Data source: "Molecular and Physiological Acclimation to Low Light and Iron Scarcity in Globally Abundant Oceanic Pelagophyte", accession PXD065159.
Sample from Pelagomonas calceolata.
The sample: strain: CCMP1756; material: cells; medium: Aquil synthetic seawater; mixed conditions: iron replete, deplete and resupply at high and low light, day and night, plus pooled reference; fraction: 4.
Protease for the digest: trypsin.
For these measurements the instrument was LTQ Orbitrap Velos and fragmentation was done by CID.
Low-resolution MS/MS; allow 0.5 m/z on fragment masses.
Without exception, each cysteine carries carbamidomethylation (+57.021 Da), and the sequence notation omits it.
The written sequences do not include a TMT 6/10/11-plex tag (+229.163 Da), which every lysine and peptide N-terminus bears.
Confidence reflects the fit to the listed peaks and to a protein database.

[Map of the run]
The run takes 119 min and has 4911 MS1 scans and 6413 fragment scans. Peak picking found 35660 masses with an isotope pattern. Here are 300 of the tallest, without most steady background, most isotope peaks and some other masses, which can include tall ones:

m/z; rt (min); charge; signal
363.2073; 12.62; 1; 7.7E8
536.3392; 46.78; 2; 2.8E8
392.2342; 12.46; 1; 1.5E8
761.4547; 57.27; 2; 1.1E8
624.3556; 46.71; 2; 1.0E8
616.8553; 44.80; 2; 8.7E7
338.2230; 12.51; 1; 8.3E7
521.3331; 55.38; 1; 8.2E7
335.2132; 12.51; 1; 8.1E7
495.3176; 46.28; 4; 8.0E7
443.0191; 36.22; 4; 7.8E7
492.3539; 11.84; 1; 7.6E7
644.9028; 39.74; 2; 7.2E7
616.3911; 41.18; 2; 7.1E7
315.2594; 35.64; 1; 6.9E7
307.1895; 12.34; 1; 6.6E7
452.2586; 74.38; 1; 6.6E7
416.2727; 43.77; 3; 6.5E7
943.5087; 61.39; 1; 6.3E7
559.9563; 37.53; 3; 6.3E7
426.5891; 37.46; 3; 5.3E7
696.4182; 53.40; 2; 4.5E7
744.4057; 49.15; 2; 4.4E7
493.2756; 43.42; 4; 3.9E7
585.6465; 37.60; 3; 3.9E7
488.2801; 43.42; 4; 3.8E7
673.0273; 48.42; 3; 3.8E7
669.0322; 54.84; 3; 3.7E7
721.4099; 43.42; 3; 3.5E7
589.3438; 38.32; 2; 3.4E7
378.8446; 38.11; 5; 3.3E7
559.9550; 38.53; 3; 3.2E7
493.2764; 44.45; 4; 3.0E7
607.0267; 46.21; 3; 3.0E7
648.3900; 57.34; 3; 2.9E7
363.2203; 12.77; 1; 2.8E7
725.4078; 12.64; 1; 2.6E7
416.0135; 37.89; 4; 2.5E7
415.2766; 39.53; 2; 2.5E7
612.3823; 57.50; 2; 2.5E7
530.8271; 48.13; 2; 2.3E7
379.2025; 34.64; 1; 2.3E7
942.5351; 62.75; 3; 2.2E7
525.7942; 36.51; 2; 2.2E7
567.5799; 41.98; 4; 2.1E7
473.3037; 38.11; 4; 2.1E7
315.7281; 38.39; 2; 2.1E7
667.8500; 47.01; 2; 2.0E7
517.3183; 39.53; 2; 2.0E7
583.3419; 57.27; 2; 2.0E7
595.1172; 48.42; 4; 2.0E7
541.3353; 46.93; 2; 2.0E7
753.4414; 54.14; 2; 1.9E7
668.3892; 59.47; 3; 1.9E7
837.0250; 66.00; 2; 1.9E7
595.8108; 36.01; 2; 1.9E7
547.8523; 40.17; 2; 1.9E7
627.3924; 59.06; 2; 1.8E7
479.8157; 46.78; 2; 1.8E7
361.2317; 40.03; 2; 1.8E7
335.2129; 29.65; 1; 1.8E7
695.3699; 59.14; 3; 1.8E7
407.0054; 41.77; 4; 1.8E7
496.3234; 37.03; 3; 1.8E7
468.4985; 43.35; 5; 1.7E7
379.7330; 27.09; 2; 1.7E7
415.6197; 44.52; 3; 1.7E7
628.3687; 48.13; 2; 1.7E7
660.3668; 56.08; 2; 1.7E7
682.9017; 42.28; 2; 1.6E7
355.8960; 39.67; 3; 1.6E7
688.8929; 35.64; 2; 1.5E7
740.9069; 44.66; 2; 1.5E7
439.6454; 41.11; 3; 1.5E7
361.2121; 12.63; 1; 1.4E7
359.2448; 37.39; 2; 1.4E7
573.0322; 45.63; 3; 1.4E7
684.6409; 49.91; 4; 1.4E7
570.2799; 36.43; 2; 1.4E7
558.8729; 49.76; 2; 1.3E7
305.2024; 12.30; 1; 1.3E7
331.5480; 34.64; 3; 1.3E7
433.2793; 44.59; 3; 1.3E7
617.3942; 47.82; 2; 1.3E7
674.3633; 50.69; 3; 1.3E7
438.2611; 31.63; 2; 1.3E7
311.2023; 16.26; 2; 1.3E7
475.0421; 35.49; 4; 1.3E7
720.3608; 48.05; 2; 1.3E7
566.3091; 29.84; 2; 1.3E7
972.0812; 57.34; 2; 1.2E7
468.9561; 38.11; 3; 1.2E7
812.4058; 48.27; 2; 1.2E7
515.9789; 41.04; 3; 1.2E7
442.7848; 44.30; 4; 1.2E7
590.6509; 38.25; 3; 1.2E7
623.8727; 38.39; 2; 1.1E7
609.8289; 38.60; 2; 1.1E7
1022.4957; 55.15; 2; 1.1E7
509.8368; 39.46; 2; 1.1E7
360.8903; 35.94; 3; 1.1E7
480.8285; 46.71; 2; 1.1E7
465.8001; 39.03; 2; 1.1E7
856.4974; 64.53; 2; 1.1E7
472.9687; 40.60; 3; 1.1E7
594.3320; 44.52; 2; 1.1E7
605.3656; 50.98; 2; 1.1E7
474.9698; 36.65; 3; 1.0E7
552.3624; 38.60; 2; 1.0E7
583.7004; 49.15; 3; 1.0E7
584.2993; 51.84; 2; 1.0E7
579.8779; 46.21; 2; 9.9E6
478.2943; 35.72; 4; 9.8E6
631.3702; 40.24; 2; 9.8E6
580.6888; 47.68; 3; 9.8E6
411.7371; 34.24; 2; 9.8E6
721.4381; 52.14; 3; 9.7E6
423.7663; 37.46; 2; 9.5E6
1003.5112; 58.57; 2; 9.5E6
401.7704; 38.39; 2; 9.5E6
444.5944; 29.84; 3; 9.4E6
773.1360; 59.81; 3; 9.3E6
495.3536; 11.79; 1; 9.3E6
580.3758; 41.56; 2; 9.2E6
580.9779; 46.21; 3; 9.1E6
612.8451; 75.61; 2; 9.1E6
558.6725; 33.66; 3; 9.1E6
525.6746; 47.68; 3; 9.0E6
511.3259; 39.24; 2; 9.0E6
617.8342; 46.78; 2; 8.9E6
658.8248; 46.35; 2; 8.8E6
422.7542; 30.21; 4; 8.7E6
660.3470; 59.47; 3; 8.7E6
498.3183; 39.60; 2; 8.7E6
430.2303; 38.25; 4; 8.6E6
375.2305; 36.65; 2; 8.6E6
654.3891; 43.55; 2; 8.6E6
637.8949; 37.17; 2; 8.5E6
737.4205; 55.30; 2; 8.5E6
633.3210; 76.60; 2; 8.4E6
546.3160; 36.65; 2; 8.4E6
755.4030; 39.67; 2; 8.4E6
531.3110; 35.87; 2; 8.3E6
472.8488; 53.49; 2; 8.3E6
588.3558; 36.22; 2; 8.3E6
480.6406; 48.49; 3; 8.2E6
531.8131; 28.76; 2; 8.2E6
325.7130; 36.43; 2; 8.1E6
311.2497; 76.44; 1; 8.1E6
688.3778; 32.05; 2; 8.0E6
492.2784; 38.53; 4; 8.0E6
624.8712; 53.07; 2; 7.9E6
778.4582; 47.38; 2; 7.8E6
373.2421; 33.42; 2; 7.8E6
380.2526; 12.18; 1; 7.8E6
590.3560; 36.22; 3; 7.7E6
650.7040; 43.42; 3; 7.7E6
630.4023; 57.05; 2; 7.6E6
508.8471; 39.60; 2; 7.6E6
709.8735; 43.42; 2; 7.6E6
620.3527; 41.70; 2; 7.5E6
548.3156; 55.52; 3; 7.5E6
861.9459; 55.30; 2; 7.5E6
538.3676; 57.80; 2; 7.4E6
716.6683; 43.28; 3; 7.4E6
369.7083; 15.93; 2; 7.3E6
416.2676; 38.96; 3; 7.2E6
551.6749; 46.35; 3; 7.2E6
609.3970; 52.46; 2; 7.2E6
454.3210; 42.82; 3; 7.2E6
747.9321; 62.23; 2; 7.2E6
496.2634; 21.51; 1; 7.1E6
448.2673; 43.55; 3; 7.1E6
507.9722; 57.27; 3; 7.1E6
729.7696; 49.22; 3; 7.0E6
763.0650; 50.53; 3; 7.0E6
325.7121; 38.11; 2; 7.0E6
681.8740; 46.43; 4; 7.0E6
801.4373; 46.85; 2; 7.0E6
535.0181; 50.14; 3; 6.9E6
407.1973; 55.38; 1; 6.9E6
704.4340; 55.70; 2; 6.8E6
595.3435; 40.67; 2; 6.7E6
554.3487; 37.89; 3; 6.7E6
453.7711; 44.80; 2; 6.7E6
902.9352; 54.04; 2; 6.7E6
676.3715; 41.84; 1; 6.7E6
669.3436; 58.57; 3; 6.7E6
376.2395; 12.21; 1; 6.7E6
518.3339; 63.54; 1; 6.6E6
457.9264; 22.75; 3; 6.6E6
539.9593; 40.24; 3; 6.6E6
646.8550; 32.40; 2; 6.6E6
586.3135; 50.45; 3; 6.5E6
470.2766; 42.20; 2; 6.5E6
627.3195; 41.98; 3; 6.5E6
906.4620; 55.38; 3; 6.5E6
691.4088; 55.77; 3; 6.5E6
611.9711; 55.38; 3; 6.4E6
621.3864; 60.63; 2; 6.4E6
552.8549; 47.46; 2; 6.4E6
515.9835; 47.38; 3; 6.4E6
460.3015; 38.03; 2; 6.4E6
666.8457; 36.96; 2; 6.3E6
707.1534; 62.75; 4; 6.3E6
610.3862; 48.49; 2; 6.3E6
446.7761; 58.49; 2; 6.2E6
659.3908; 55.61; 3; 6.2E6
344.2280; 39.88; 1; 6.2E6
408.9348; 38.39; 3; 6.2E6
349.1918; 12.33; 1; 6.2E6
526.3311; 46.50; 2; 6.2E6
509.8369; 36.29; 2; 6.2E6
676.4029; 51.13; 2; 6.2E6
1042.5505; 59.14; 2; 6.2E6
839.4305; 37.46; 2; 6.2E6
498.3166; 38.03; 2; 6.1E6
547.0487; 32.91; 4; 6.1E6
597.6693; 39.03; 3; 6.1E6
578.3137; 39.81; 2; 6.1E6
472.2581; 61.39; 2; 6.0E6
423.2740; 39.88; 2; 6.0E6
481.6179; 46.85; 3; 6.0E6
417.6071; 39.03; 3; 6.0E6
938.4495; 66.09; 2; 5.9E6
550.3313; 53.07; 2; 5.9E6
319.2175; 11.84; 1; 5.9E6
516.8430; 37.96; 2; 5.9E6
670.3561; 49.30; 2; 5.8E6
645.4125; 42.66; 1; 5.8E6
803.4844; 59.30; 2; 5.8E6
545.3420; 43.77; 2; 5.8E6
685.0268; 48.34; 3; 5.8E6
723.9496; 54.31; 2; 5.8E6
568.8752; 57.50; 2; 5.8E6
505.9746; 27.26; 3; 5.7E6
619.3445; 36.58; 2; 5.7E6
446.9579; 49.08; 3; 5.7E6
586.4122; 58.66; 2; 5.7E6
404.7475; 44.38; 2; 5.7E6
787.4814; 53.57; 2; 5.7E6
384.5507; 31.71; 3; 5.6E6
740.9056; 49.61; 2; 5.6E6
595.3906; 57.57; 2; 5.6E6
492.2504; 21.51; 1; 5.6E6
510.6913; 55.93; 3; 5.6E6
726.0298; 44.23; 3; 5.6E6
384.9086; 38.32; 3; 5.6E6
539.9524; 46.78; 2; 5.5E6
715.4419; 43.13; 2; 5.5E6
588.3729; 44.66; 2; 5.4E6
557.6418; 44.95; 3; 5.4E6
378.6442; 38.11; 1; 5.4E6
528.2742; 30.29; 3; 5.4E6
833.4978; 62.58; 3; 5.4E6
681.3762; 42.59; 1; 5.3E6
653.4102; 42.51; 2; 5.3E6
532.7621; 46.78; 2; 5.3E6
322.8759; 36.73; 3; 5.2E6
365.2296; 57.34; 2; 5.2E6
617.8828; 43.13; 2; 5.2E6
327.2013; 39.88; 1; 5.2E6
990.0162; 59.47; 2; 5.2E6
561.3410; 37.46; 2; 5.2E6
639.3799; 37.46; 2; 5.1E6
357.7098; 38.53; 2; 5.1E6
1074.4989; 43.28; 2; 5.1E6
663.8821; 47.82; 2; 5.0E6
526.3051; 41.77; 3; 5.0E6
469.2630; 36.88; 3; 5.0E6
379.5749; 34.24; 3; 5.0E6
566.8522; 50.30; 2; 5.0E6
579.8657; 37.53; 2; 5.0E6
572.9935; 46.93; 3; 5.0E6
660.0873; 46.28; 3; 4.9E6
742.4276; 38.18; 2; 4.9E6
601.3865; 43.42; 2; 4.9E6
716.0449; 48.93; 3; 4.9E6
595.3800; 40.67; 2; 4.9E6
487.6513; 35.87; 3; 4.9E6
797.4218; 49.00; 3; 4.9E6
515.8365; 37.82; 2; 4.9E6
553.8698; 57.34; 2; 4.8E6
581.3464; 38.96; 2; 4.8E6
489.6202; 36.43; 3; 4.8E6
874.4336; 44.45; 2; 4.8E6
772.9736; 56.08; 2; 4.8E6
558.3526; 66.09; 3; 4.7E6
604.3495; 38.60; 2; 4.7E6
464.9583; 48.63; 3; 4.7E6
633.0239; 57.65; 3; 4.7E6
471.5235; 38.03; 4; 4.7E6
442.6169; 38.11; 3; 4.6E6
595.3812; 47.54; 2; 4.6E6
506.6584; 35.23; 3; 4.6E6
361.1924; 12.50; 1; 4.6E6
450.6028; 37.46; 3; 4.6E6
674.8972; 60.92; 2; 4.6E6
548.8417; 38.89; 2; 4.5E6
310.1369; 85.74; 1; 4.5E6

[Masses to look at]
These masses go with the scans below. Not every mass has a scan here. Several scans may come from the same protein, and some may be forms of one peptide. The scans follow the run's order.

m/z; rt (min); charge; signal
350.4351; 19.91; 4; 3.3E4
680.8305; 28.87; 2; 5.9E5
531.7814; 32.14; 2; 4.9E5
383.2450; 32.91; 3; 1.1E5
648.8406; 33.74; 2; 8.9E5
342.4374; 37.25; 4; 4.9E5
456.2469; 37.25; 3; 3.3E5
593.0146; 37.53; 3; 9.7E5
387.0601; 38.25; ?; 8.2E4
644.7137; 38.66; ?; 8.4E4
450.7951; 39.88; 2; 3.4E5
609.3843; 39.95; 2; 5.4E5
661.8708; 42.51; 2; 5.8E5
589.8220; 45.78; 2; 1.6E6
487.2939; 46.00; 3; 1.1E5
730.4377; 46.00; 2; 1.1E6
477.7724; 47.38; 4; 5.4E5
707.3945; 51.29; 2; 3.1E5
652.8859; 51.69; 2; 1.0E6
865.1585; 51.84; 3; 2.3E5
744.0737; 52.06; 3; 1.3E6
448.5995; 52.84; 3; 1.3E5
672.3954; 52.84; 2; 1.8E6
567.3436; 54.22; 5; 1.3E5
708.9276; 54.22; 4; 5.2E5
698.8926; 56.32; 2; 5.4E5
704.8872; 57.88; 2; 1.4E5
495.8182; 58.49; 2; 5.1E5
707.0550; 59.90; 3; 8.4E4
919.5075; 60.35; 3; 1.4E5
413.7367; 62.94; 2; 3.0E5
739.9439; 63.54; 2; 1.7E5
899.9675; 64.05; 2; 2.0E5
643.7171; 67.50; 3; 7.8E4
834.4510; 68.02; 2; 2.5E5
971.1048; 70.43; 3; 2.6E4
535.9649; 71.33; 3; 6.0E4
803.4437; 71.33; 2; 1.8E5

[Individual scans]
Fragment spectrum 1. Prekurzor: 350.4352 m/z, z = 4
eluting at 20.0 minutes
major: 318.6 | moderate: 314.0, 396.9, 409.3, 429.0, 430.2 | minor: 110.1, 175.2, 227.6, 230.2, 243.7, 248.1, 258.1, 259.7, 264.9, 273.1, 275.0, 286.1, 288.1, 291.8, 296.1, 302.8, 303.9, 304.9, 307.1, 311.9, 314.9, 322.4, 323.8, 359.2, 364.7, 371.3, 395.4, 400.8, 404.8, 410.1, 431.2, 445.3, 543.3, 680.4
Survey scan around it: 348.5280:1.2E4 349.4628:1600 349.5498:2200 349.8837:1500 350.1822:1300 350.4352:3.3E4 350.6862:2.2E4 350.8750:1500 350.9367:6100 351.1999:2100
Fragment annotation:
110.1 → immonium H
175.2 → y1+
288.1 → y2+
291.8 → y4++
322.4 → b6+++
359.2 → b1+
409.3 → b5++ or b8+++
429.0 → y6++
430.2 → b2+
431.2 → b2+ iso1
543.3 → b3+
680.4 → b4+
Matches:
1. EAIHHM(+15.99)M(+15.99)IR | high
Protein: sulfate adenylyltransferase (PCAL00307_LOCUS3003, A0A6S8RHC9)

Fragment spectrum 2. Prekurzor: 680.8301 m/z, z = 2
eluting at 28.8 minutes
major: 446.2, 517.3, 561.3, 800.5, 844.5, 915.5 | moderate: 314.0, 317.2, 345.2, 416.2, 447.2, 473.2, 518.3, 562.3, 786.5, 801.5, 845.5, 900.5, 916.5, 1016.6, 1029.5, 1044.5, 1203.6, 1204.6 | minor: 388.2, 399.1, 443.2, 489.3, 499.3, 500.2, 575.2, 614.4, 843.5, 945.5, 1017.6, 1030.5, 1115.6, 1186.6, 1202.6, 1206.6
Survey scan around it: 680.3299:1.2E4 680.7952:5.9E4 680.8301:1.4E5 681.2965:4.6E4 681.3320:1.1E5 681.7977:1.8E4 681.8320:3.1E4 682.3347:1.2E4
Fragment annotation:
317.2 → y3+ or a1+
345.2 → b1+
388.2 → a2+
416.2 → b2+
446.2 → y4+
447.2 → y4+ iso1
473.2 → y9++
489.3 → a3+
499.3 → b3-H2O+
517.3 → b3+
518.3 → b3+ iso1
561.3 → y5+
562.3 → y5+ iso1
614.4 → b4+
800.5 → b6+
801.5 → b6+ iso1
844.5 → y8+
845.5 → y8+ iso1
915.5 → b7+
916.5 → b7+ iso1
945.5 → y9+
1016.6 → y10+
1017.6 → y10+ iso1
1044.5 → b8+
1115.6 → b9+
1186.6 → b10+
Matches:
1. DATPADDEAAR | high
Protein: Uncharacterized protein (PECAL_4P19710, A0A8J2SQ81)

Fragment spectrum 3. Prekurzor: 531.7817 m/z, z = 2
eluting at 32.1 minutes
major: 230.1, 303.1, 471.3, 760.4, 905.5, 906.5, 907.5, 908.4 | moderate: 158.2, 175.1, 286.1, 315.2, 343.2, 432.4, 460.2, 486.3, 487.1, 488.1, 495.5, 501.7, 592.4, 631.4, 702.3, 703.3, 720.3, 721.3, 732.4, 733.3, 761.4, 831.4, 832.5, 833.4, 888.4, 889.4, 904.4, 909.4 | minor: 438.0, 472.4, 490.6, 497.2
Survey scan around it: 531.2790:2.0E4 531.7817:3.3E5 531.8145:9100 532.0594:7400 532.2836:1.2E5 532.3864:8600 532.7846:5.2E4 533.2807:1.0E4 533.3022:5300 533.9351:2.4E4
Fragment annotation:
158.2 → y1-NH3+
175.1 → y1+
286.1 → y3-NH3+
303.1 → y3+
315.2 → a1+
343.2 → b1+
432.4 → y4+
471.3 → b2+
472.4 → b2+ iso1
592.4 → y5+
631.4 → b3+
702.3 → y6-H2O+
720.3 → y6+
721.3 → y6+ iso1
732.4 → a4+
760.4 → b4+
761.4 → b4+ iso1
831.4 → b5+
832.5 → b5+ iso1
888.4 → b6+
Matches:
1. LQCEAGR | high
Protein: Uncharacterized protein (PECAL_5P28160, A0A8J2SVQ1)

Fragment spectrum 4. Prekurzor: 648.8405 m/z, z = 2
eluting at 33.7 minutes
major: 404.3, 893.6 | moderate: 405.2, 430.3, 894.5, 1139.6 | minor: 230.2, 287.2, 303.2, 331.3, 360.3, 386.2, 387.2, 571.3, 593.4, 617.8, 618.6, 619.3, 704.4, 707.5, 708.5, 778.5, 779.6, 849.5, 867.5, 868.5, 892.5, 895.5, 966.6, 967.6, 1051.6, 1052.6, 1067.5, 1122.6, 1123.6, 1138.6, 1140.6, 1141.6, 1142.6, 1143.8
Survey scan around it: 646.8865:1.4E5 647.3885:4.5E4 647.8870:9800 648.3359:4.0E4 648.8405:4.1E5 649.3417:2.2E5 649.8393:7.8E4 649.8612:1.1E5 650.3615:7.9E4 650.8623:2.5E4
Fragment annotation:
303.2 → a1+
331.3 → b1+
386.2 → y4-H2O+
404.3 → y4+
405.2 → y4+ iso1
430.3 → b2+
593.4 → b3+
704.4 → y7+
707.5 → b4+
708.5 → b4+ iso1
778.5 → b5+
779.6 → b5+ iso1
849.5 → y8-H2O+
867.5 → y8+
868.5 → y8+ iso1
893.6 → b6+
894.5 → b6+ iso1
966.6 → y9+
967.6 → y9+ iso1
1051.6 → b8+
1052.6 → b8+ iso1
1122.6 → b9+
1123.6 → b9+ iso1
Matches:
1. TVYNADGTAR | high
Protein: Tryptophan synthase beta chain-like PALP domain-containing protein (PCAL00307_LOCUS7109, A0A6S8T3M4)

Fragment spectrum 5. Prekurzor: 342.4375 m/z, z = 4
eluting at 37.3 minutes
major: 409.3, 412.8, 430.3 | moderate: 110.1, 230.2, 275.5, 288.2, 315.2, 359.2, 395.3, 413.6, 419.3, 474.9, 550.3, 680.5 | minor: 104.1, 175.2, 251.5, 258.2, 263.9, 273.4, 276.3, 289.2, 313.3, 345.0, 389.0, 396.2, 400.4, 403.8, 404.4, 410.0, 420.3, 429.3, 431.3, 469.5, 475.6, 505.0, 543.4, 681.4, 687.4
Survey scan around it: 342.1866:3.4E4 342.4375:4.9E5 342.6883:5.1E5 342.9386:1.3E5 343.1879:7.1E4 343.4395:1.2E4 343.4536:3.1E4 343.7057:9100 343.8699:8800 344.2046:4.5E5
Relative to scan 1, the neutral mass is about 31.99 Da lighter. Shared peaks include that scan's b1+, b2+, b3+, b4+, y1+ and y2+. Shifted by that mass, divided by the ion's charge: that scan's y6++ to 412.8.
Fragment annotation:
104.1 → immonium M
110.1 → immonium H
175.2 → y1+
230.2 → y5+++
273.4 → b5+++
275.5 → y6+++ or y4++
288.2 → y2+
359.2 → b1+
409.3 → b5++
412.8 → y6++
419.3 → y3+
420.3 → y3+ iso1
430.3 → b2+
431.3 → b2+ iso1
469.5 → y7++
474.9 → b6++
505.0 → y8++
543.4 → b3+
550.3 → y4+
680.5 → b4+
681.4 → b4+ iso1
687.4 → y5+
Matches:
1. EAIHHMMIR | high
Protein: sulfate adenylyltransferase (PCAL00307_LOCUS3003, A0A6S8RHC9)

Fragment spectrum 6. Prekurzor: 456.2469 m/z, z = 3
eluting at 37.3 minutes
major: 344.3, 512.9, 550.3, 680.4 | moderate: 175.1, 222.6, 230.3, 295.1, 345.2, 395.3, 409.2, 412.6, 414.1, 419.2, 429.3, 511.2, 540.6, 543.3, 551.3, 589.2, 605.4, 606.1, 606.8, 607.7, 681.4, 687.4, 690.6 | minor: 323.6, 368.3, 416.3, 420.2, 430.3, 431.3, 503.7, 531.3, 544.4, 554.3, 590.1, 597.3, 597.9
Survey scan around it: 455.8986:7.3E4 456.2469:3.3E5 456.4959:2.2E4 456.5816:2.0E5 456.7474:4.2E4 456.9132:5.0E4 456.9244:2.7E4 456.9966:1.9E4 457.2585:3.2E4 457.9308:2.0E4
The same neutral mass as scan 5, at another charge and at about the same time. The peaks in common include that scan's b3+, b4+, b5++, y1+, y3+, y4+ and y5+.
Fragment annotation:
175.1 → y1+
344.3 → y5++
409.2 → b5++
419.2 → y3+
531.3 → b7-H2O++
540.6 → b7++
543.3 → b3+
544.4 → b3+ iso1
550.3 → y4+
551.3 → y4+ iso1
680.4 → b4+
681.4 → b4+ iso1
687.4 → y5+
Matches:
1. EAIHHMMIR | high
Protein: sulfate adenylyltransferase (PCAL00307_LOCUS3003, A0A6S8RHC9)

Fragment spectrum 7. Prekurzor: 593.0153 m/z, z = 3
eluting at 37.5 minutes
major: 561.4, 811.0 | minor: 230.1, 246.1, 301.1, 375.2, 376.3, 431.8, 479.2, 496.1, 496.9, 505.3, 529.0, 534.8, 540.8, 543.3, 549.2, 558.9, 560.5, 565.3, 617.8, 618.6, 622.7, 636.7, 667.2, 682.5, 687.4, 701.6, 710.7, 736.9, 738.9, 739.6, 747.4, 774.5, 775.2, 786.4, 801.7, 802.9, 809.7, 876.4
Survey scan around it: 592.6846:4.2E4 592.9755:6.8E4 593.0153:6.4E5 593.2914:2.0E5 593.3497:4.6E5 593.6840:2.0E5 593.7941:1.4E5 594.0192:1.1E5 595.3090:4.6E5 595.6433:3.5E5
Fragment annotation:
301.1 → b1+
505.3 → y2+
543.3 → b3+
617.8 → y7++
682.5 → y8++
701.6 → b9++
738.9 → y9++
786.4 → b6+
Matches:
1. ALEGGEEKEK | fairly high
Protein: Uncharacterized protein (PECAL_4P19710, A0A8J2SQ81)

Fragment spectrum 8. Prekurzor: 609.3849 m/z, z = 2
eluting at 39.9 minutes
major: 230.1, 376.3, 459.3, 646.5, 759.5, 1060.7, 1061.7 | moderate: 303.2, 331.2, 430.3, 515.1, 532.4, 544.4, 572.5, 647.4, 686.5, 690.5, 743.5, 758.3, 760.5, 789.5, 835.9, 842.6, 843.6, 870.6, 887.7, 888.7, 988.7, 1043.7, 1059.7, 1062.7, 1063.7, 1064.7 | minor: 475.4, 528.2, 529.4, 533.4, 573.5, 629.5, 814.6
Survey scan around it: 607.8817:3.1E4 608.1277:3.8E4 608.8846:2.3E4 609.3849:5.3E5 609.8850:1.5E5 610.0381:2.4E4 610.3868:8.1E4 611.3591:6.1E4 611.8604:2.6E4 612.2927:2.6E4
Fragment annotation:
303.2 → a1+
331.2 → b1+
376.3 → y1+
459.3 → b2+
475.4 → y2+
532.4 → y3+
533.4 → y3+ iso1
544.4 → a3+
572.5 → b3+
573.5 → b3+ iso1
629.5 → y4-NH3+
646.5 → y4+
647.4 → y4+ iso1
686.5 → b4+
743.5 → b5+
759.5 → y5+
760.5 → y5+ iso1
814.6 → a6+
842.6 → b6+
870.6 → y6-NH3+
887.7 → y6+
Matches:
1. TQLNGVK | high
Protein: 30S ribosomal protein S2, chloroplastic (PCAL00307_LOCUS2043, A0A7S4E367)

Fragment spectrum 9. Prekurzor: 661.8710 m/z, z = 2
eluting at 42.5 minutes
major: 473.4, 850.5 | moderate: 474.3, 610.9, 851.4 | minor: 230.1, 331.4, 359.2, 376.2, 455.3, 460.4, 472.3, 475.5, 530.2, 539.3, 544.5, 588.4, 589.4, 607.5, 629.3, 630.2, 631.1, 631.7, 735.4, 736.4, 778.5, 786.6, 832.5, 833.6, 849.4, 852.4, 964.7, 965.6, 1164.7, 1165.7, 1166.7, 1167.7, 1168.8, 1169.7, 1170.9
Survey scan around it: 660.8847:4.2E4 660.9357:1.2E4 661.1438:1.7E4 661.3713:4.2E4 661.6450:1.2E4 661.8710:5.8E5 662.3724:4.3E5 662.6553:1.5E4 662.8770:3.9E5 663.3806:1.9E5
Fragment annotation:
376.2 → y1+
473.4 → y2+
474.3 → y2+ iso1
850.5 → b5+
851.4 → b5+ iso1
Matches:
1. ETQFDPK | high
Protein: Uncharacterized protein (PECAL_5P28160, A0A8J2SVQ1)

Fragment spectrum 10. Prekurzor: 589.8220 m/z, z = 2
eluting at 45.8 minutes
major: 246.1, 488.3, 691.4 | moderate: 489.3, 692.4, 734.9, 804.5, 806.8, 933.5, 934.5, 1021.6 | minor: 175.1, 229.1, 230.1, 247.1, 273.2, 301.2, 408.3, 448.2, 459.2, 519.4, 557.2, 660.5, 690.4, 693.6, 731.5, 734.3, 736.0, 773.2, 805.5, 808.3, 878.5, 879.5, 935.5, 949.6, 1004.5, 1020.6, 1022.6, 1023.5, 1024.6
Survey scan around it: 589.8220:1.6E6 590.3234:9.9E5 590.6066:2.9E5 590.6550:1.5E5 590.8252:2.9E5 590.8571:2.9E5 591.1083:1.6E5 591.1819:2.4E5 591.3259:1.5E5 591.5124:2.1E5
Fragment annotation:
175.1 → y1+
229.1 → y2-NH3+
246.1 → y2+
273.2 → a1+
301.2 → b1+
448.2 → b2+
488.3 → y4+
489.3 → y4+ iso1
519.4 → b3+
660.5 → y6+
691.4 → b5+
692.4 → b5+ iso1
731.5 → y7+
804.5 → b6+
805.5 → b6+ iso1
878.5 → y8+
879.5 → y8+ iso1
933.5 → b7+
934.5 → b7+ iso1
1004.5 → b8+
Matches:
1. AFAGDIEAR | high
Protein: Tr-type G domain-containing protein (PECAL_3P10250, A0A8J2WJI0)

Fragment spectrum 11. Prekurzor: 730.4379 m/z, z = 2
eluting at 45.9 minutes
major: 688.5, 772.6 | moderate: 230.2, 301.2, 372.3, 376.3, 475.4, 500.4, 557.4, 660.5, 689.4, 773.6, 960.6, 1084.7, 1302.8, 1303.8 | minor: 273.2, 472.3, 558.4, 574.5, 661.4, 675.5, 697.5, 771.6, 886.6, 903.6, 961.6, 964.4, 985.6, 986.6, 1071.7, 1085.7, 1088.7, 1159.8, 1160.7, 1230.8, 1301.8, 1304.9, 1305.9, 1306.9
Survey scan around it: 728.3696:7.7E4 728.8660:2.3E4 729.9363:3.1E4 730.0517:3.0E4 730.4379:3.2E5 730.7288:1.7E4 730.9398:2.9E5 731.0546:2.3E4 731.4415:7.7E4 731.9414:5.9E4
Fragment annotation:
273.2 → a1+
301.2 → b1+
372.3 → b2+
376.3 → y1+
472.3 → a3+
475.4 → y2+
500.4 → b3+
557.4 → b4+
558.4 → b4+ iso1
574.5 → y3+
660.5 → a5+
675.5 → y4+
688.5 → b5+
689.4 → b5+ iso1
772.6 → y5+
773.6 → y5+ iso1
903.6 → y6+
960.6 → y7+
961.6 → y7+ iso1
985.6 → b8+
986.6 → b8+ iso1
1071.7 → y8-NH3+
1084.7 → b9+
1085.7 → b9+ iso1
1088.7 → y8+
1159.8 → y9+
1160.7 → y9+ iso1
Matches:
1. AAQGMPTVVK | high
Protein: T-complex protein 1 subunit alpha (PECAL_6P09820, A0A8J2X4R9)

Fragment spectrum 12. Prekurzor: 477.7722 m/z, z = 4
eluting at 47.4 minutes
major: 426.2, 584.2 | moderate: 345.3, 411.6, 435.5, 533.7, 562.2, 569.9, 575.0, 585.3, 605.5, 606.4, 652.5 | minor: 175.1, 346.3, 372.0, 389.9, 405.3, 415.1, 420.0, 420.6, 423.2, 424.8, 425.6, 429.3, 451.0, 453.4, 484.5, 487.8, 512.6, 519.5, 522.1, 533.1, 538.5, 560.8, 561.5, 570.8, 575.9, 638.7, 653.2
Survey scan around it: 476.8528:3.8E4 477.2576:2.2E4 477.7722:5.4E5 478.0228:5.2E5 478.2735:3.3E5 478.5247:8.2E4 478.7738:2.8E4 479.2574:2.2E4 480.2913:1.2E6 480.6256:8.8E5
Fragment annotation:
175.1 → y1+
345.3 → y3+
372.0 → y6++
424.8 → b3++
435.5 → b7+++ or y11-H2O+++
453.4 → b4++
484.5 → b8+++
533.7 → b5++
575.0 → b6-H2O++
584.2 → b6++
605.5 → y5+
606.4 → y5+ iso1
652.5 → b7++ or y11-H2O++
Matches:
1. KNFGCTHFIIGR | high
Protein: sulfate adenylyltransferase (PCAL00307_LOCUS3003, A0A6S8RHC9)

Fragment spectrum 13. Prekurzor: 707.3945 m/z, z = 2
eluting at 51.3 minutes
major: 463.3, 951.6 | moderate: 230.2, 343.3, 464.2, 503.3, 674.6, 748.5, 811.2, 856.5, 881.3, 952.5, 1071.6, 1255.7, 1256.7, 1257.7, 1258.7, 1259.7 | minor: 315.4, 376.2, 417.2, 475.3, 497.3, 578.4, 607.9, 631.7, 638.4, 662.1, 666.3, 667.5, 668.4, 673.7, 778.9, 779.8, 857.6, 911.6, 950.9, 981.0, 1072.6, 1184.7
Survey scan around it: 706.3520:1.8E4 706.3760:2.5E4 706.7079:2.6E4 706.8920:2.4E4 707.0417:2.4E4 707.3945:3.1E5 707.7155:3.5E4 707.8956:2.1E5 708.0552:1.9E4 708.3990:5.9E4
Fragment annotation:
315.4 → a1+
343.3 → b1+
376.2 → y1+
463.3 → y2+
464.2 → y2+ iso1
475.3 → a2+
503.3 → b2+
578.4 → y3+
638.4 → a3+
666.3 → b3+
748.5 → y5+
911.6 → y6+
951.6 → b6+
952.5 → b6+ iso1
1071.6 → y7+
1072.6 → y7+ iso1
Matches:
1. LCYGLDSK | high
Protein: Ribonucleoside-diphosphate reductase (PECAL_3P21080, A0A8J2X2V0)

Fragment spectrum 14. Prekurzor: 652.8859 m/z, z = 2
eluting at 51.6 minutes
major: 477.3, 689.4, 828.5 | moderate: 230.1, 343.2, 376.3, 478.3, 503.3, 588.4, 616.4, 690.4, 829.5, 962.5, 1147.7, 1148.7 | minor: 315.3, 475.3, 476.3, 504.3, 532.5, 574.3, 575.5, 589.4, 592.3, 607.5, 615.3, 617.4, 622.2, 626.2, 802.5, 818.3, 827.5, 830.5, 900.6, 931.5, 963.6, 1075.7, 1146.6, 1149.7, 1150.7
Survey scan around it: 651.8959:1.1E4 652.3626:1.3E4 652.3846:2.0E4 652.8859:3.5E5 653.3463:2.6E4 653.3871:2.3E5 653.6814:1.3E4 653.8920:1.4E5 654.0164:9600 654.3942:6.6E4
Fragment annotation:
315.3 → a1+
343.2 → b1+
376.3 → y1+
475.3 → a2+
477.3 → y2+
478.3 → y2+ iso1
503.3 → b2+
504.3 → b2+ iso1
574.3 → y3-H2O+
588.4 → a3+
592.3 → y3+
616.4 → b3+
617.4 → b3+ iso1
689.4 → y4+
690.4 → y4+ iso1
802.5 → y5+
828.5 → b5+
829.5 → b5+ iso1
962.5 → y6+
963.6 → y6+ iso1
Matches:
1. ICLPDTK | high
Protein: Flavin-containing monooxygenase (PECAL_2P16160, A0A8J2SBC1)

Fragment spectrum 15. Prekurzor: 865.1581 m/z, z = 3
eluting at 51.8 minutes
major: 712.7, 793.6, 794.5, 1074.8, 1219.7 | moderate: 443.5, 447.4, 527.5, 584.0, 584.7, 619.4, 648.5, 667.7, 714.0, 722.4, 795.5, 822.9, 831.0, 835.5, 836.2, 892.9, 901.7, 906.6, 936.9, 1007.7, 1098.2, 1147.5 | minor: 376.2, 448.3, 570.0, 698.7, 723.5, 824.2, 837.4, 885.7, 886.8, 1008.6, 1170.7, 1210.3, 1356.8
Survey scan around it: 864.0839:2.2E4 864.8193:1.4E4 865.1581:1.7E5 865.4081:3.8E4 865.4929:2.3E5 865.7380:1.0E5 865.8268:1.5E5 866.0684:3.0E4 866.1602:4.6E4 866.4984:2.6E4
Fragment annotation:
376.2 → y1+
443.5 → b5++
447.4 → y2+
448.3 → y2+ iso1
527.5 → b7++
584.0 → b8++
619.4 → b9++
712.7 → b11++
722.4 → y4+
723.5 → y4+ iso1
793.6 → y5+
835.5 → b13-H2O++
885.7 → b5+
906.6 → y6+
936.9 → b15++
1007.7 → y7+
1008.6 → y7+ iso1
1147.5 → y18++
1170.7 → y8+
1356.8 → y10+
Matches:
1. AVGAKPALAGEYTIACDAK | high
Protein: Peptidase A1 domain-containing protein (PECAL_4P09930, A0A8J2SSD5)

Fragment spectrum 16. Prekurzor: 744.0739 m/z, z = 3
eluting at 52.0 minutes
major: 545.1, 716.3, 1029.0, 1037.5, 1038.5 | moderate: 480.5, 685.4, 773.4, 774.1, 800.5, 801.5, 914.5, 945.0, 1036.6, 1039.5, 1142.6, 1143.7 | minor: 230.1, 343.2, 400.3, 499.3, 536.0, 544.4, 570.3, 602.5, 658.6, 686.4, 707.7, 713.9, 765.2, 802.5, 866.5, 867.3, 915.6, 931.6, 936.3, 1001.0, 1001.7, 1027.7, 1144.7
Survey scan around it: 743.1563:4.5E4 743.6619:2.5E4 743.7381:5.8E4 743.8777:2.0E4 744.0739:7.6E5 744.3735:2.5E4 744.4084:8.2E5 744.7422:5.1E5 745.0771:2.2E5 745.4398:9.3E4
Fragment annotation:
343.2 → b1+ or y3-H2O+
400.3 → b2+
480.5 → y6++
499.3 → b3+
545.1 → y7++
570.3 → b4+
602.5 → y8++
685.4 → b5+
686.4 → b5+ iso1
716.3 → y10++
773.4 → y11++
800.5 → b6+
801.5 → b6+ iso1
866.5 → y13++
914.5 → b7+
915.6 → b7+ iso1
945.0 → y15++
1027.7 → b8+
1029.0 → b15++
1142.6 → b9+
1143.7 → b9+ iso1
Matches:
1. LGVADDNLDELQKGER | high
Protein: SGF29 C-terminal domain-containing protein (PECAL_3P07610, A0A8J2SEZ6)

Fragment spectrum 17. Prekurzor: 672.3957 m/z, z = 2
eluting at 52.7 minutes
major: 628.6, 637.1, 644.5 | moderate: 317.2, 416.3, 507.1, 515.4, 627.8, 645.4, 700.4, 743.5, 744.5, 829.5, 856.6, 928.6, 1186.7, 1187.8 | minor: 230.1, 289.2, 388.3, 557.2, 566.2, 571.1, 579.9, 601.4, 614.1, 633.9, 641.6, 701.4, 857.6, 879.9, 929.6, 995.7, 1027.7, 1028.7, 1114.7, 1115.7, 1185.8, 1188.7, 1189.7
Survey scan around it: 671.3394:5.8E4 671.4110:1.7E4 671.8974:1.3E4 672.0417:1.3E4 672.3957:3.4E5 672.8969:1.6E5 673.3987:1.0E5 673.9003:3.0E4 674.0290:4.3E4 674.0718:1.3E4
Fragment annotation:
289.2 → a1+
317.2 → b1+
388.3 → a2+
416.3 → b2+
507.1 → b7++
515.4 → b3+
571.1 → b8++
601.4 → y5+
644.5 → b4+
645.4 → b4+ iso1
700.4 → y6+
701.4 → y6+ iso1
743.5 → b5+
744.5 → b5+ iso1
829.5 → y7+
856.6 → b6+
857.6 → b6+ iso1
928.6 → y8+
929.6 → y8+ iso1
995.7 → b7-NH3+
1027.7 → y9+
1028.7 → y9+ iso1
Matches:
1. SVVEVLRQNA | high
Protein: sulfate adenylyltransferase (PCAL00307_LOCUS3003, A0A6S8RHC9)

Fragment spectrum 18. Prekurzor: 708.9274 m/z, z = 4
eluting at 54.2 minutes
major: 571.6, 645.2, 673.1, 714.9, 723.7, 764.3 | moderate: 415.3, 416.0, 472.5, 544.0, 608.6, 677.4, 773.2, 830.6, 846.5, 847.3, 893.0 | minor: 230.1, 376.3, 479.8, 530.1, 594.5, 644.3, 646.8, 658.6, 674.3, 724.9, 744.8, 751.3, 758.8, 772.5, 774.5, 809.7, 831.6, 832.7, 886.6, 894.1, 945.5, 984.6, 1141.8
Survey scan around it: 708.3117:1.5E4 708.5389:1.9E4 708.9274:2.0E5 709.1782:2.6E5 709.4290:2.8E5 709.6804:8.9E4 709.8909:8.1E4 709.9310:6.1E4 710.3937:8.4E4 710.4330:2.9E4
Fragment annotation:
376.3 → y1+
415.3 → b3++
472.5 → y4++
479.8 → b4++
544.0 → b5++
571.6 → y6++
608.6 → b6++
645.2 → y7++
673.1 → b7++
723.7 → b8++
744.8 → y9++
773.2 → b9++
809.7 → y10++
830.6 → y3+
831.6 → y3+ iso1
846.5 → b10++
945.5 → b12++
1141.8 → y6+
Matches:
1. KLEEQEETVFPTLPKK | high
Protein: 30S ribosomal protein S2, chloroplastic (PCAL00307_LOCUS2043, A0A7S4E367)

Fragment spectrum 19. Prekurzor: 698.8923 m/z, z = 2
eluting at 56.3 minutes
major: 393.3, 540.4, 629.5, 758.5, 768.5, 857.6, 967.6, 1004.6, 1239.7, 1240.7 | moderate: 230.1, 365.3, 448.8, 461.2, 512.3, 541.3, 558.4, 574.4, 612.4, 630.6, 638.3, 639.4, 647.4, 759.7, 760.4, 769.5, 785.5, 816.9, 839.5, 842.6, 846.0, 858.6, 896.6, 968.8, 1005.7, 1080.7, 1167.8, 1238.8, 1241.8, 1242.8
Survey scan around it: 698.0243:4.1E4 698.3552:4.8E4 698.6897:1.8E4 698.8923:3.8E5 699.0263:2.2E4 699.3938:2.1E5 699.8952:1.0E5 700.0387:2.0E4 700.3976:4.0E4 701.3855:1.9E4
Fragment annotation:
365.3 → a1+
393.3 → b1+
512.3 → a2+
540.4 → b2+
541.3 → b2+ iso1
558.4 → y6+
612.4 → y7-NH3+
629.5 → y7+
630.6 → y7+ iso1
639.4 → b3+
758.5 → y8+
768.5 → b4+
769.5 → b4+ iso1
839.5 → b5+
857.6 → y9+
858.6 → y9+ iso1
896.6 → b6+
967.6 → b7+
968.8 → b7+ iso1
1004.6 → y10+
1005.7 → y10+ iso1
1080.7 → b8+
Matches:
1. YFVEAGALAAR | high
Protein: T-complex protein 1 subunit alpha (PECAL_6P09820, A0A8J2X4R9)

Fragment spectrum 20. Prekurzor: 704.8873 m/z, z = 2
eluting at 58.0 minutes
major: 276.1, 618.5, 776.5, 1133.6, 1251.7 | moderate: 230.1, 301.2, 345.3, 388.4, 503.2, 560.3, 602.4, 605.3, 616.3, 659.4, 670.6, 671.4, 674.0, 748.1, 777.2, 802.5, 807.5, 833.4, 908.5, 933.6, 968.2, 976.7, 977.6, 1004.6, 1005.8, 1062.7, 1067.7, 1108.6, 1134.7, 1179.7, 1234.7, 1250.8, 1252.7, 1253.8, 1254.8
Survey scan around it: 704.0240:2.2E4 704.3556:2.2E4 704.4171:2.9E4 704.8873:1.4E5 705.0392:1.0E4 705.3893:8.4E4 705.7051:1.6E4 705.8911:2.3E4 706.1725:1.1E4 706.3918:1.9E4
Fragment annotation:
276.1 → y2+
301.2 → b1+
388.4 → b2+
602.4 → b4+
671.4 → b5-H2O+
802.5 → b6+
807.5 → y7+
908.5 → y8+
933.6 → b7+
1004.6 → b8+
1005.8 → b8+ iso1
1108.6 → y10+
1133.6 → b9+
1134.7 → b9+ iso1
1234.7 → b10+
Matches:
1. ASLTSLMAETR | high
Protein: Bacterial surface antigen (D15) domain-containing protein (PCAL00307_LOCUS19284, A0A7S4ECH7)

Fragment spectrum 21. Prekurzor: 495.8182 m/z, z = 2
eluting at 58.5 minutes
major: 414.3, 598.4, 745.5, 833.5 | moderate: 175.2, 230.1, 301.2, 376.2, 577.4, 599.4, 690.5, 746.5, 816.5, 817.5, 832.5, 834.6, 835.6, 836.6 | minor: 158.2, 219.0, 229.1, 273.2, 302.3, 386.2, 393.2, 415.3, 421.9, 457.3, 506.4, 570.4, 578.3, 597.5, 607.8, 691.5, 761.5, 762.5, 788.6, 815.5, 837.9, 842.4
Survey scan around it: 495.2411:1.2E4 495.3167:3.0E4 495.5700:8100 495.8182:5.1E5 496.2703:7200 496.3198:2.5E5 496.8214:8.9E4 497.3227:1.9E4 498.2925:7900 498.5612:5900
Fragment annotation:
158.2 → y1-NH3+
175.2 → y1+
229.1 → y2-NH3+
273.2 → a1+
301.2 → b1+
376.2 → y3-NH3+
386.2 → a2+
393.2 → y3+
414.3 → b2+
415.3 → b2+ iso1
457.3 → a3+
506.4 → y4+
570.4 → a4+
577.4 → y5+
578.3 → y5+ iso1
598.4 → b4+
599.4 → b4+ iso1
690.5 → y6+
691.5 → y6+ iso1
745.5 → b5+
746.5 → b5+ iso1
788.6 → a6+
816.5 → b6+
817.5 → b6+ iso1
Matches:
1. ALAIFAR | high
Protein: phosphoribosylaminoimidazolesuccinocarboxamide synthase (PECAL_4P22730, A0A8J2SXY4)

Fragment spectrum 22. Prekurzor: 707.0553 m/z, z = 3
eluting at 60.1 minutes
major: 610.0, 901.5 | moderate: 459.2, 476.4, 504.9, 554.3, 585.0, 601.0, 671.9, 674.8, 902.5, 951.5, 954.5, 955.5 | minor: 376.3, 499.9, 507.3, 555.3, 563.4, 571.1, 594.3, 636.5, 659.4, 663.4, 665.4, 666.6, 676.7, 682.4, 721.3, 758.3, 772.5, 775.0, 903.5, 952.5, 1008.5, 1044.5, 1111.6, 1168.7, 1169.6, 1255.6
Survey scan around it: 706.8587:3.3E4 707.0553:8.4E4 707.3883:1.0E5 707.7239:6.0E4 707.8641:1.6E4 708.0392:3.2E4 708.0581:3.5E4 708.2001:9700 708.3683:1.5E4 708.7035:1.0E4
Fragment annotation:
476.4 → y10++
499.9 → b7++
504.9 → y11++
554.3 → y6+
555.3 → y6+ iso1
585.0 → b9++
601.0 → y13-H2O++
610.0 → y13++
659.4 → b4+
665.4 → y7-NH3+ or y14-H2O++
674.8 → y14++ or b11-H2O++
682.4 → y7+
772.5 → b5+
901.5 → b6+
902.5 → b6+ iso1
951.5 → y10+
952.5 → y10+ iso1
1008.5 → y11+
1111.6 → b8+
1168.7 → b9+
1169.6 → b9+ iso1
Matches:
1. TAWALEPLGPTAQPGGAPR | fairly high
Protein: PHD-type domain-containing protein (PCAL00307_LOCUS11445, A0A7S4E811)

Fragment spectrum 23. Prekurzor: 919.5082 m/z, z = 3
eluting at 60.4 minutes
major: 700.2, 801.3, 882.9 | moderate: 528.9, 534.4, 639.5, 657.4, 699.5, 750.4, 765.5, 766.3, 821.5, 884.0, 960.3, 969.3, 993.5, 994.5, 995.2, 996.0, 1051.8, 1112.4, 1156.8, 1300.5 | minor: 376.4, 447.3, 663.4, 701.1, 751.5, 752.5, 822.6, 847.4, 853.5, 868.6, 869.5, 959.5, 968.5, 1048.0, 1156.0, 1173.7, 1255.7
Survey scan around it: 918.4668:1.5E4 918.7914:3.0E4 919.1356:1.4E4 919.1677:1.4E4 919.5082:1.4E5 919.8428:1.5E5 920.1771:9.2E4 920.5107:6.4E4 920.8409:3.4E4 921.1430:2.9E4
Fragment annotation:
376.4 → y1+
447.3 → y2+
528.9 → b5++
534.4 → y3+
663.4 → y4+
700.2 → b9++
750.4 → y5+
751.5 → y5+ iso1
765.5 → b10++
801.3 → b11++ or y14++
821.5 → y6+
882.9 → b12++
959.5 → b14-H2O++
968.5 → b14++
993.5 → y8+
995.2 → b15-H2O++
1048.0 → b16++
1112.4 → b17++
1156.8 → y9+
Matches:
1. IQKLDVGADMAYATASESAK | high
Protein: Uncharacterized protein (PECAL_3P04760, A0A8J2SEK0)

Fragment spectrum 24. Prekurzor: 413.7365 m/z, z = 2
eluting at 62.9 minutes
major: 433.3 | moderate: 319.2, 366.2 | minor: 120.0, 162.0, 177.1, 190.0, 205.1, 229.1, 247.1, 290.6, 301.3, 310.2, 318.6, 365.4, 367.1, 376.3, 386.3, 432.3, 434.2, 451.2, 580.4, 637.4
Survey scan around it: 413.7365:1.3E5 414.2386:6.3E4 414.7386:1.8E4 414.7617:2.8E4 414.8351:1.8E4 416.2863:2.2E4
Fragment annotation: none made
Matches: no reliable match

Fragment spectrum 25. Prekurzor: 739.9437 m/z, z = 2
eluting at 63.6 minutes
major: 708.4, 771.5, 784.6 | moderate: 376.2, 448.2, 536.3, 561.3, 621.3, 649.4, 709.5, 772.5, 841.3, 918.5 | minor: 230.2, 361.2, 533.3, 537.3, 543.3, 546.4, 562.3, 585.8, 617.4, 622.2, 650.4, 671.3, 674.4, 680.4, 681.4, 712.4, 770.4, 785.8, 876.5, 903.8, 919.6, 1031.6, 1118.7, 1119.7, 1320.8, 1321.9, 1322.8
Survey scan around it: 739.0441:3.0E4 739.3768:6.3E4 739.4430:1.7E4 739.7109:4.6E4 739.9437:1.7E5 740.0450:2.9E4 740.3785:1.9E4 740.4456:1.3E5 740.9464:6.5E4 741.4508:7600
Fragment annotation:
361.2 → b1+
376.2 → y1+
448.2 → b2+
533.3 → a3+
543.3 → b3-H2O+
546.4 → y3+
561.3 → b3+
562.3 → b3+ iso1
617.4 → y4+
674.4 → y5+
680.4 → a4+
708.4 → b4+
709.5 → b4+ iso1
771.5 → y6+
772.5 → y6+ iso1
918.5 → y7+
919.6 → y7+ iso1
1031.6 → y8+
1118.7 → y9+
1119.7 → y9+ iso1
Matches:
1. MSLFPGAGLK | high
Protein: Tudor domain-containing protein (PECAL_5P26780, A0A8J2X3Z7)

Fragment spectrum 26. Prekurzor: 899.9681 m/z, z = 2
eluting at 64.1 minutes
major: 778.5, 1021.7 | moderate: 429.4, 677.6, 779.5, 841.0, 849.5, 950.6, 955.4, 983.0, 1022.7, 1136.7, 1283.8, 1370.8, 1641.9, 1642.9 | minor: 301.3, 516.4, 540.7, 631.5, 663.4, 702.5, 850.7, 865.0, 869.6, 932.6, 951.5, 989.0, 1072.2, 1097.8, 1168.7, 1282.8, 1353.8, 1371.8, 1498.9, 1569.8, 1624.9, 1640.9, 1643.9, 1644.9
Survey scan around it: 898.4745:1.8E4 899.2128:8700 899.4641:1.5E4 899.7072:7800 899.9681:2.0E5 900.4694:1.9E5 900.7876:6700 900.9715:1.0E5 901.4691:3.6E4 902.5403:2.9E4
Fragment annotation:
301.3 → b1+
429.4 → b2+
516.4 → b3+
631.5 → y6+
663.4 → b4+
702.5 → y7+
778.5 → b5+
779.5 → b5+ iso1
849.5 → b6+ or y8+
932.6 → b7-H2O+ or y9-H2O+
950.6 → y9+ or b7+
1021.7 → y10+
1022.7 → y10+ iso1
1097.8 → b8+
1136.7 → y11+
1168.7 → b9+
1282.8 → b10+
1283.8 → y12+
1353.8 → b11+
1370.8 → y13+
1371.8 → y13+ iso1
1498.9 → y14+
1624.9 → b14+
Matches:
1. AQSFDATFANALTGR | high
Protein: glutamate dehydrogenase (NADP(+)) (PCAL00307_LOCUS187, A0A7S3ZJ22)

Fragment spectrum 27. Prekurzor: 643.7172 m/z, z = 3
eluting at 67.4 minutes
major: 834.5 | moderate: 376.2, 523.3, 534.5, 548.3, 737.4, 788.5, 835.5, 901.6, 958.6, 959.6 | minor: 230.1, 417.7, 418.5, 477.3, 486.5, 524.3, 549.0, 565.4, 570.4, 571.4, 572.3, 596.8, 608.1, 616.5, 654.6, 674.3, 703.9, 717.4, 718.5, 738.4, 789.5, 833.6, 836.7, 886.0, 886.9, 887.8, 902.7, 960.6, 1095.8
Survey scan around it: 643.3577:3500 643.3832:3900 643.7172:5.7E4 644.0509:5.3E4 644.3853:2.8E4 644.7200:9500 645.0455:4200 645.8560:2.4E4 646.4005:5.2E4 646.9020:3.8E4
Fragment annotation:
376.2 → y1+
417.7 → y5++
477.3 → y6-H2O++
486.5 → y6++
523.3 → y2+
524.3 → y2+ iso1
548.3 → b8++
570.4 → b3+
596.8 → b9++
654.6 → b10++
703.9 → b11++
717.4 → b4+
718.5 → b4+ iso1
737.4 → y4+ or y11++
788.5 → b5+
789.5 → b5+ iso1
834.5 → y5+
835.5 → y5+ iso1
901.6 → b6+
902.7 → b6+ iso1
958.6 → b7+
959.6 → b7+ iso1
Matches:
1. NILFAIGHPDVFK | high
Protein: NAC-A/B domain-containing protein (PCAL00307_LOCUS13671, A0A7S3ZZ93)

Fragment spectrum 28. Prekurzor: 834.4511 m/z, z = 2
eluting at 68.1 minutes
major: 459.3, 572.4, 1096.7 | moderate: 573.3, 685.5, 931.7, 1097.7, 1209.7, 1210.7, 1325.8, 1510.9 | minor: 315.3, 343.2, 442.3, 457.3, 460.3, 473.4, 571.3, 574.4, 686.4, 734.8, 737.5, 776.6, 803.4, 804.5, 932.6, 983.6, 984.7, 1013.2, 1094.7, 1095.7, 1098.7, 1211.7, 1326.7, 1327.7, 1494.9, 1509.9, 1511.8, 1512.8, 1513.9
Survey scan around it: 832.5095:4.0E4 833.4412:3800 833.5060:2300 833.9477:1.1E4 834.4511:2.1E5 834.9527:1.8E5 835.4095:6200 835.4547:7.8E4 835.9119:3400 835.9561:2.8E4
Fragment annotation:
315.3 → a1+
343.2 → b1+
442.3 → y4-NH3+
457.3 → b2+
459.3 → y4+
460.3 → y4+ iso1
572.4 → b3+
573.3 → b3+ iso1
574.4 → y5+
685.5 → b4+
686.4 → b4+ iso1
737.5 → y6+
804.5 → a5+
931.7 → b6+
932.6 → b6+ iso1
983.6 → y8+
984.7 → y8+ iso1
1094.7 → b7+
1096.7 → y9+
1097.7 → y9+ iso1
1209.7 → b8+
1210.7 → b8+ iso1
1211.7 → y10+
1325.8 → y11+
1326.7 → y11+ iso1
Matches:
1. INDLFVYDNLGR | high
Protein: Tr-type G domain-containing protein (PECAL_3P10250, A0A8J2WJI0)

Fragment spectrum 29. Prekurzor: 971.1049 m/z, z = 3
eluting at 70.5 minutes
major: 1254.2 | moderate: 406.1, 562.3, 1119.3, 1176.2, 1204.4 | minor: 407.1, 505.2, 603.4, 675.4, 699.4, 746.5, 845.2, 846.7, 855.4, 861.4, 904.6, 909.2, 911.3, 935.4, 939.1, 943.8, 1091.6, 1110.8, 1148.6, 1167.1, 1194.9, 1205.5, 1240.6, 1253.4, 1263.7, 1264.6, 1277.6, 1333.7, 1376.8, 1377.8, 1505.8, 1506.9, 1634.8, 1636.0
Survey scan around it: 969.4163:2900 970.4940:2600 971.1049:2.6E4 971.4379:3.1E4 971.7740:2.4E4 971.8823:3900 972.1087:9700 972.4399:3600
Fragment annotation:
406.1 → y3+
407.1 → y3+ iso1
505.2 → y4+
562.3 → y5+
675.4 → y6+
746.5 → y7+
846.7 → b13++
861.4 → y8+
904.6 → b6+
1091.6 → y10+
1119.3 → b18++
1148.6 → b8+
1204.4 → b20++
1253.4 → b21++
1263.7 → b9+
1264.6 → b9+ iso1
1277.6 → y12+
1333.7 → b22++
1376.8 → b10+
1377.8 → b10+ iso1
1505.8 → b11+
1506.9 → b11+ iso1
1634.8 → b12+
Matches:
1. VLADEFDEDLEEGEDDDALGVCAR | high
Protein: Ubiquitin-like domain-containing protein (PECAL_2P09200, A0A8J2SJZ0)

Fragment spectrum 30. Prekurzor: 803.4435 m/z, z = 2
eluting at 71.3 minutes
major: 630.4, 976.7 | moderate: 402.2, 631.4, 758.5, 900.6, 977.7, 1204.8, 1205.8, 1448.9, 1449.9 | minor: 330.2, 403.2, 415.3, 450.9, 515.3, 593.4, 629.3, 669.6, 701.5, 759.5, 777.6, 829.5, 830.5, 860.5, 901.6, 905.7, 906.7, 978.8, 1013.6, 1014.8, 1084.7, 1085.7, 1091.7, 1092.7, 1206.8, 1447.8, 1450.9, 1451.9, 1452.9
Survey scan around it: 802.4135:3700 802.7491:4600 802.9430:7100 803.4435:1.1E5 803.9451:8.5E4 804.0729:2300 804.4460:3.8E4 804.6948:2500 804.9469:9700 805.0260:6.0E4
Fragment annotation:
402.2 → b2+
403.2 → b2+ iso1
515.3 → b3+
593.4 → y5+
630.4 → b4+
631.4 → b4+ iso1
701.5 → b5+
758.5 → b6+
777.6 → y7+
829.5 → b7+
900.6 → b8+
901.6 → b8+ iso1
905.7 → y9+
906.7 → y9+ iso1
976.7 → y10+
977.7 → y10+ iso1
1013.6 → b9+
1014.8 → b9+ iso1
1084.7 → b10+
1085.7 → b10+ iso1
1091.7 → y11+
1092.7 → y11+ iso1
1204.8 → y12+
1205.8 → y12+ iso1
Matches:
1. GDLDAGAAIASFLR | high
Protein: glutamate dehydrogenase (NADP(+)) (PCAL00307_LOCUS187, A0A7S3ZJ22)

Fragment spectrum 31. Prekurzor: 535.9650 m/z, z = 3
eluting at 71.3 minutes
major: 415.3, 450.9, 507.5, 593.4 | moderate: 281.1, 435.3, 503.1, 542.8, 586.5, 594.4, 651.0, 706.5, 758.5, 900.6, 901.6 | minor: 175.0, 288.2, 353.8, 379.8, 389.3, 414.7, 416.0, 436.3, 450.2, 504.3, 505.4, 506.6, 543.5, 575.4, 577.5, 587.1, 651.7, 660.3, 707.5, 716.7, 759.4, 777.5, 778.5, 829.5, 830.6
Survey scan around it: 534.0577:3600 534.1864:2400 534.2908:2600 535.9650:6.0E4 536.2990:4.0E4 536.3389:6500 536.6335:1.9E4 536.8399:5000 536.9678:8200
The same neutral mass as scan 30, at another charge and at about the same time. Shared peaks include that scan's b6+, b7+, b8+, y5+ and y7+.
Fragment annotation:
175.0 → y1+
288.2 → y2+
353.8 → y6++
379.8 → b6++
389.3 → y7++
415.3 → b7++
435.3 → y3+
436.3 → y3+ iso1
450.9 → b8++
505.4 → y4-NH3+
507.5 → b9++
542.8 → b10++
575.4 → y5-H2O+
577.5 → b11-H2O++
586.5 → b11++
593.4 → y5+
594.4 → y5+ iso1
651.0 → b12-H2O++
706.5 → y6+
707.5 → y6+ iso1
716.7 → b13++
758.5 → b6+
759.4 → b6+ iso1
777.5 → y7+
778.5 → y7+ iso1
829.5 → b7+
900.6 → b8+
901.6 → b8+ iso1
Matches:
1. GDLDAGAAIASFLR | high
Protein: glutamate dehydrogenase (NADP(+)) (PCAL00307_LOCUS187, A0A7S3ZJ22)

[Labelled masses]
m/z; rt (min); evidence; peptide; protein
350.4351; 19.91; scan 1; EAIHHM(+15.99)M(+15.99)IR; sulfate adenylyltransferase (A0A6S8RHC9)
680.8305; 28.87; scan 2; DATPADDEAAR; Uncharacterized protein (A0A8J2SQ81)
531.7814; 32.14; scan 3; LQCEAGR; Uncharacterized protein (A0A8J2SVQ1)
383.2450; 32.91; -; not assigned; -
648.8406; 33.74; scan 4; TVYNADGTAR; Tryptophan synthase beta chain-like PALP domain-containing protein (A0A6S8T3M4)
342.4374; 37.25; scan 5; EAIHHMMIR; sulfate adenylyltransferase (A0A6S8RHC9)
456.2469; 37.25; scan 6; EAIHHMMIR; sulfate adenylyltransferase (A0A6S8RHC9)
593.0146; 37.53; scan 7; ALEGGEEKEK; Uncharacterized protein (A0A8J2SQ81)
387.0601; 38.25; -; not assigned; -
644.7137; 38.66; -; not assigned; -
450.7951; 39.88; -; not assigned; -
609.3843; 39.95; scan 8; TQLNGVK; 30S ribosomal protein S2, chloroplastic (A0A7S4E367)
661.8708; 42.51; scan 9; ETQFDPK; Uncharacterized protein (A0A8J2SVQ1)
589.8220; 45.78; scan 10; AFAGDIEAR; Tr-type G domain-containing protein (A0A8J2WJI0)
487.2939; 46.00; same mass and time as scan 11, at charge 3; AAQGMPTVVK; T-complex protein 1 subunit alpha (A0A8J2X4R9)
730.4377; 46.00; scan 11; AAQGMPTVVK; T-complex protein 1 subunit alpha (A0A8J2X4R9)
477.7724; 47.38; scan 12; KNFGCTHFIIGR; sulfate adenylyltransferase (A0A6S8RHC9)
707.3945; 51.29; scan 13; LCYGLDSK; Ribonucleoside-diphosphate reductase (A0A8J2X2V0)
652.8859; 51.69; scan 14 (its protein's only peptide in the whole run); ICLPDTK; Flavin-containing monooxygenase (A0A8J2SBC1) (rests on one peptide)
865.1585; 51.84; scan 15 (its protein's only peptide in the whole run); AVGAKPALAGEYTIACDAK; Peptidase A1 domain-containing protein (A0A8J2SSD5) (rests on one peptide)
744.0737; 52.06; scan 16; LGVADDNLDELQKGER; SGF29 C-terminal domain-containing protein (A0A8J2SEZ6)
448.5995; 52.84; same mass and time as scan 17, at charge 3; SVVEVLRQNA; sulfate adenylyltransferase (A0A6S8RHC9)
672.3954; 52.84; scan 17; SVVEVLRQNA; sulfate adenylyltransferase (A0A6S8RHC9)
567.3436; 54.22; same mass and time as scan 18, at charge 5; KLEEQEETVFPTLPKK; 30S ribosomal protein S2, chloroplastic (A0A7S4E367)
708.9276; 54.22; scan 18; KLEEQEETVFPTLPKK; 30S ribosomal protein S2, chloroplastic (A0A7S4E367)
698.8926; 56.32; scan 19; YFVEAGALAAR; T-complex protein 1 subunit alpha (A0A8J2X4R9)
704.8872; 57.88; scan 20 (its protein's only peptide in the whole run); ASLTSLMAETR; Bacterial surface antigen (D15) domain-containing protein (A0A7S4ECH7) (rests on one peptide)
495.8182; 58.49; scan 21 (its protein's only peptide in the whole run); ALAIFAR; phosphoribosylaminoimidazolesuccinocarboxamide synthase (A0A8J2SXY4) (rests on one peptide)
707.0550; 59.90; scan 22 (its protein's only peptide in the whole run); TAWALEPLGPTAQPGGAPR; PHD-type domain-containing protein (A0A7S4E811) (rests on one peptide)
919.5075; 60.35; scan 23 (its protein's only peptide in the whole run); IQKLDVGADMAYATASESAK; Uncharacterized protein (A0A8J2SEK0) (rests on one peptide)
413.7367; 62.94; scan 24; not assigned; -
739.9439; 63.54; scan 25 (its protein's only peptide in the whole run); MSLFPGAGLK; Tudor domain-containing protein (A0A8J2X3Z7) (rests on one peptide)
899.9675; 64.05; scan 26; AQSFDATFANALTGR; glutamate dehydrogenase (NADP(+)) (A0A7S3ZJ22)
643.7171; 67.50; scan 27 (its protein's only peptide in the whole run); NILFAIGHPDVFK; NAC-A/B domain-containing protein (A0A7S3ZZ93) (rests on one peptide)
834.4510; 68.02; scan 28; INDLFVYDNLGR; Tr-type G domain-containing protein (A0A8J2WJI0)
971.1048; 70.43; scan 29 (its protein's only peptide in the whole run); VLADEFDEDLEEGEDDDALGVCAR; Ubiquitin-like domain-containing protein (A0A8J2SJZ0) (rests on one peptide)
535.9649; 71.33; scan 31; GDLDAGAAIASFLR; glutamate dehydrogenase (NADP(+)) (A0A7S3ZJ22)
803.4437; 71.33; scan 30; GDLDAGAAIASFLR; glutamate dehydrogenase (NADP(+)) (A0A7S3ZJ22)

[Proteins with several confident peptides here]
- Scans 1, 5, 6, 12 and 17: 3 peptides of sulfate adenylyltransferase (PCAL00307_LOCUS3003, A0A6S8RHC9). These scans cover residues 291-311 and 399-408 of its 408 residues.
- Scans 2 and 7: 2 peptides of Uncharacterized protein (PECAL_4P19710, A0A8J2SQ81). These scans cover residues 400-410 and 423-432 of its 442 residues.
- Scans 3 and 9: 2 peptides of Uncharacterized protein (PECAL_5P28160, A0A8J2SVQ1). These scans cover residues 40-46 and 199-205 of its 268 residues.
- Scans 8 and 18: 2 peptides of 30S ribosomal protein S2, chloroplastic (PCAL00307_LOCUS2043, A0A7S4E367). These scans cover residues 121-136 and 150-156 of its 191 residues.
- Scans 10 and 28: 2 peptides of Tr-type G domain-containing protein (PECAL_3P10250, A0A8J2WJI0). These scans cover residues 299-310 and 524-532 of its 650 residues.
- Scans 11 and 19: 2 peptides of T-complex protein 1 subunit alpha (PECAL_6P09820, A0A8J2X4R9). These scans cover residues 220-229 and 298-308 of its 538 residues.
- Scans 26, 30 and 31: 2 peptides of glutamate dehydrogenase (NADP(+)) (PCAL00307_LOCUS187, A0A7S3ZJ22). These scans cover residues 172-186 and 481-494 of its 505 residues.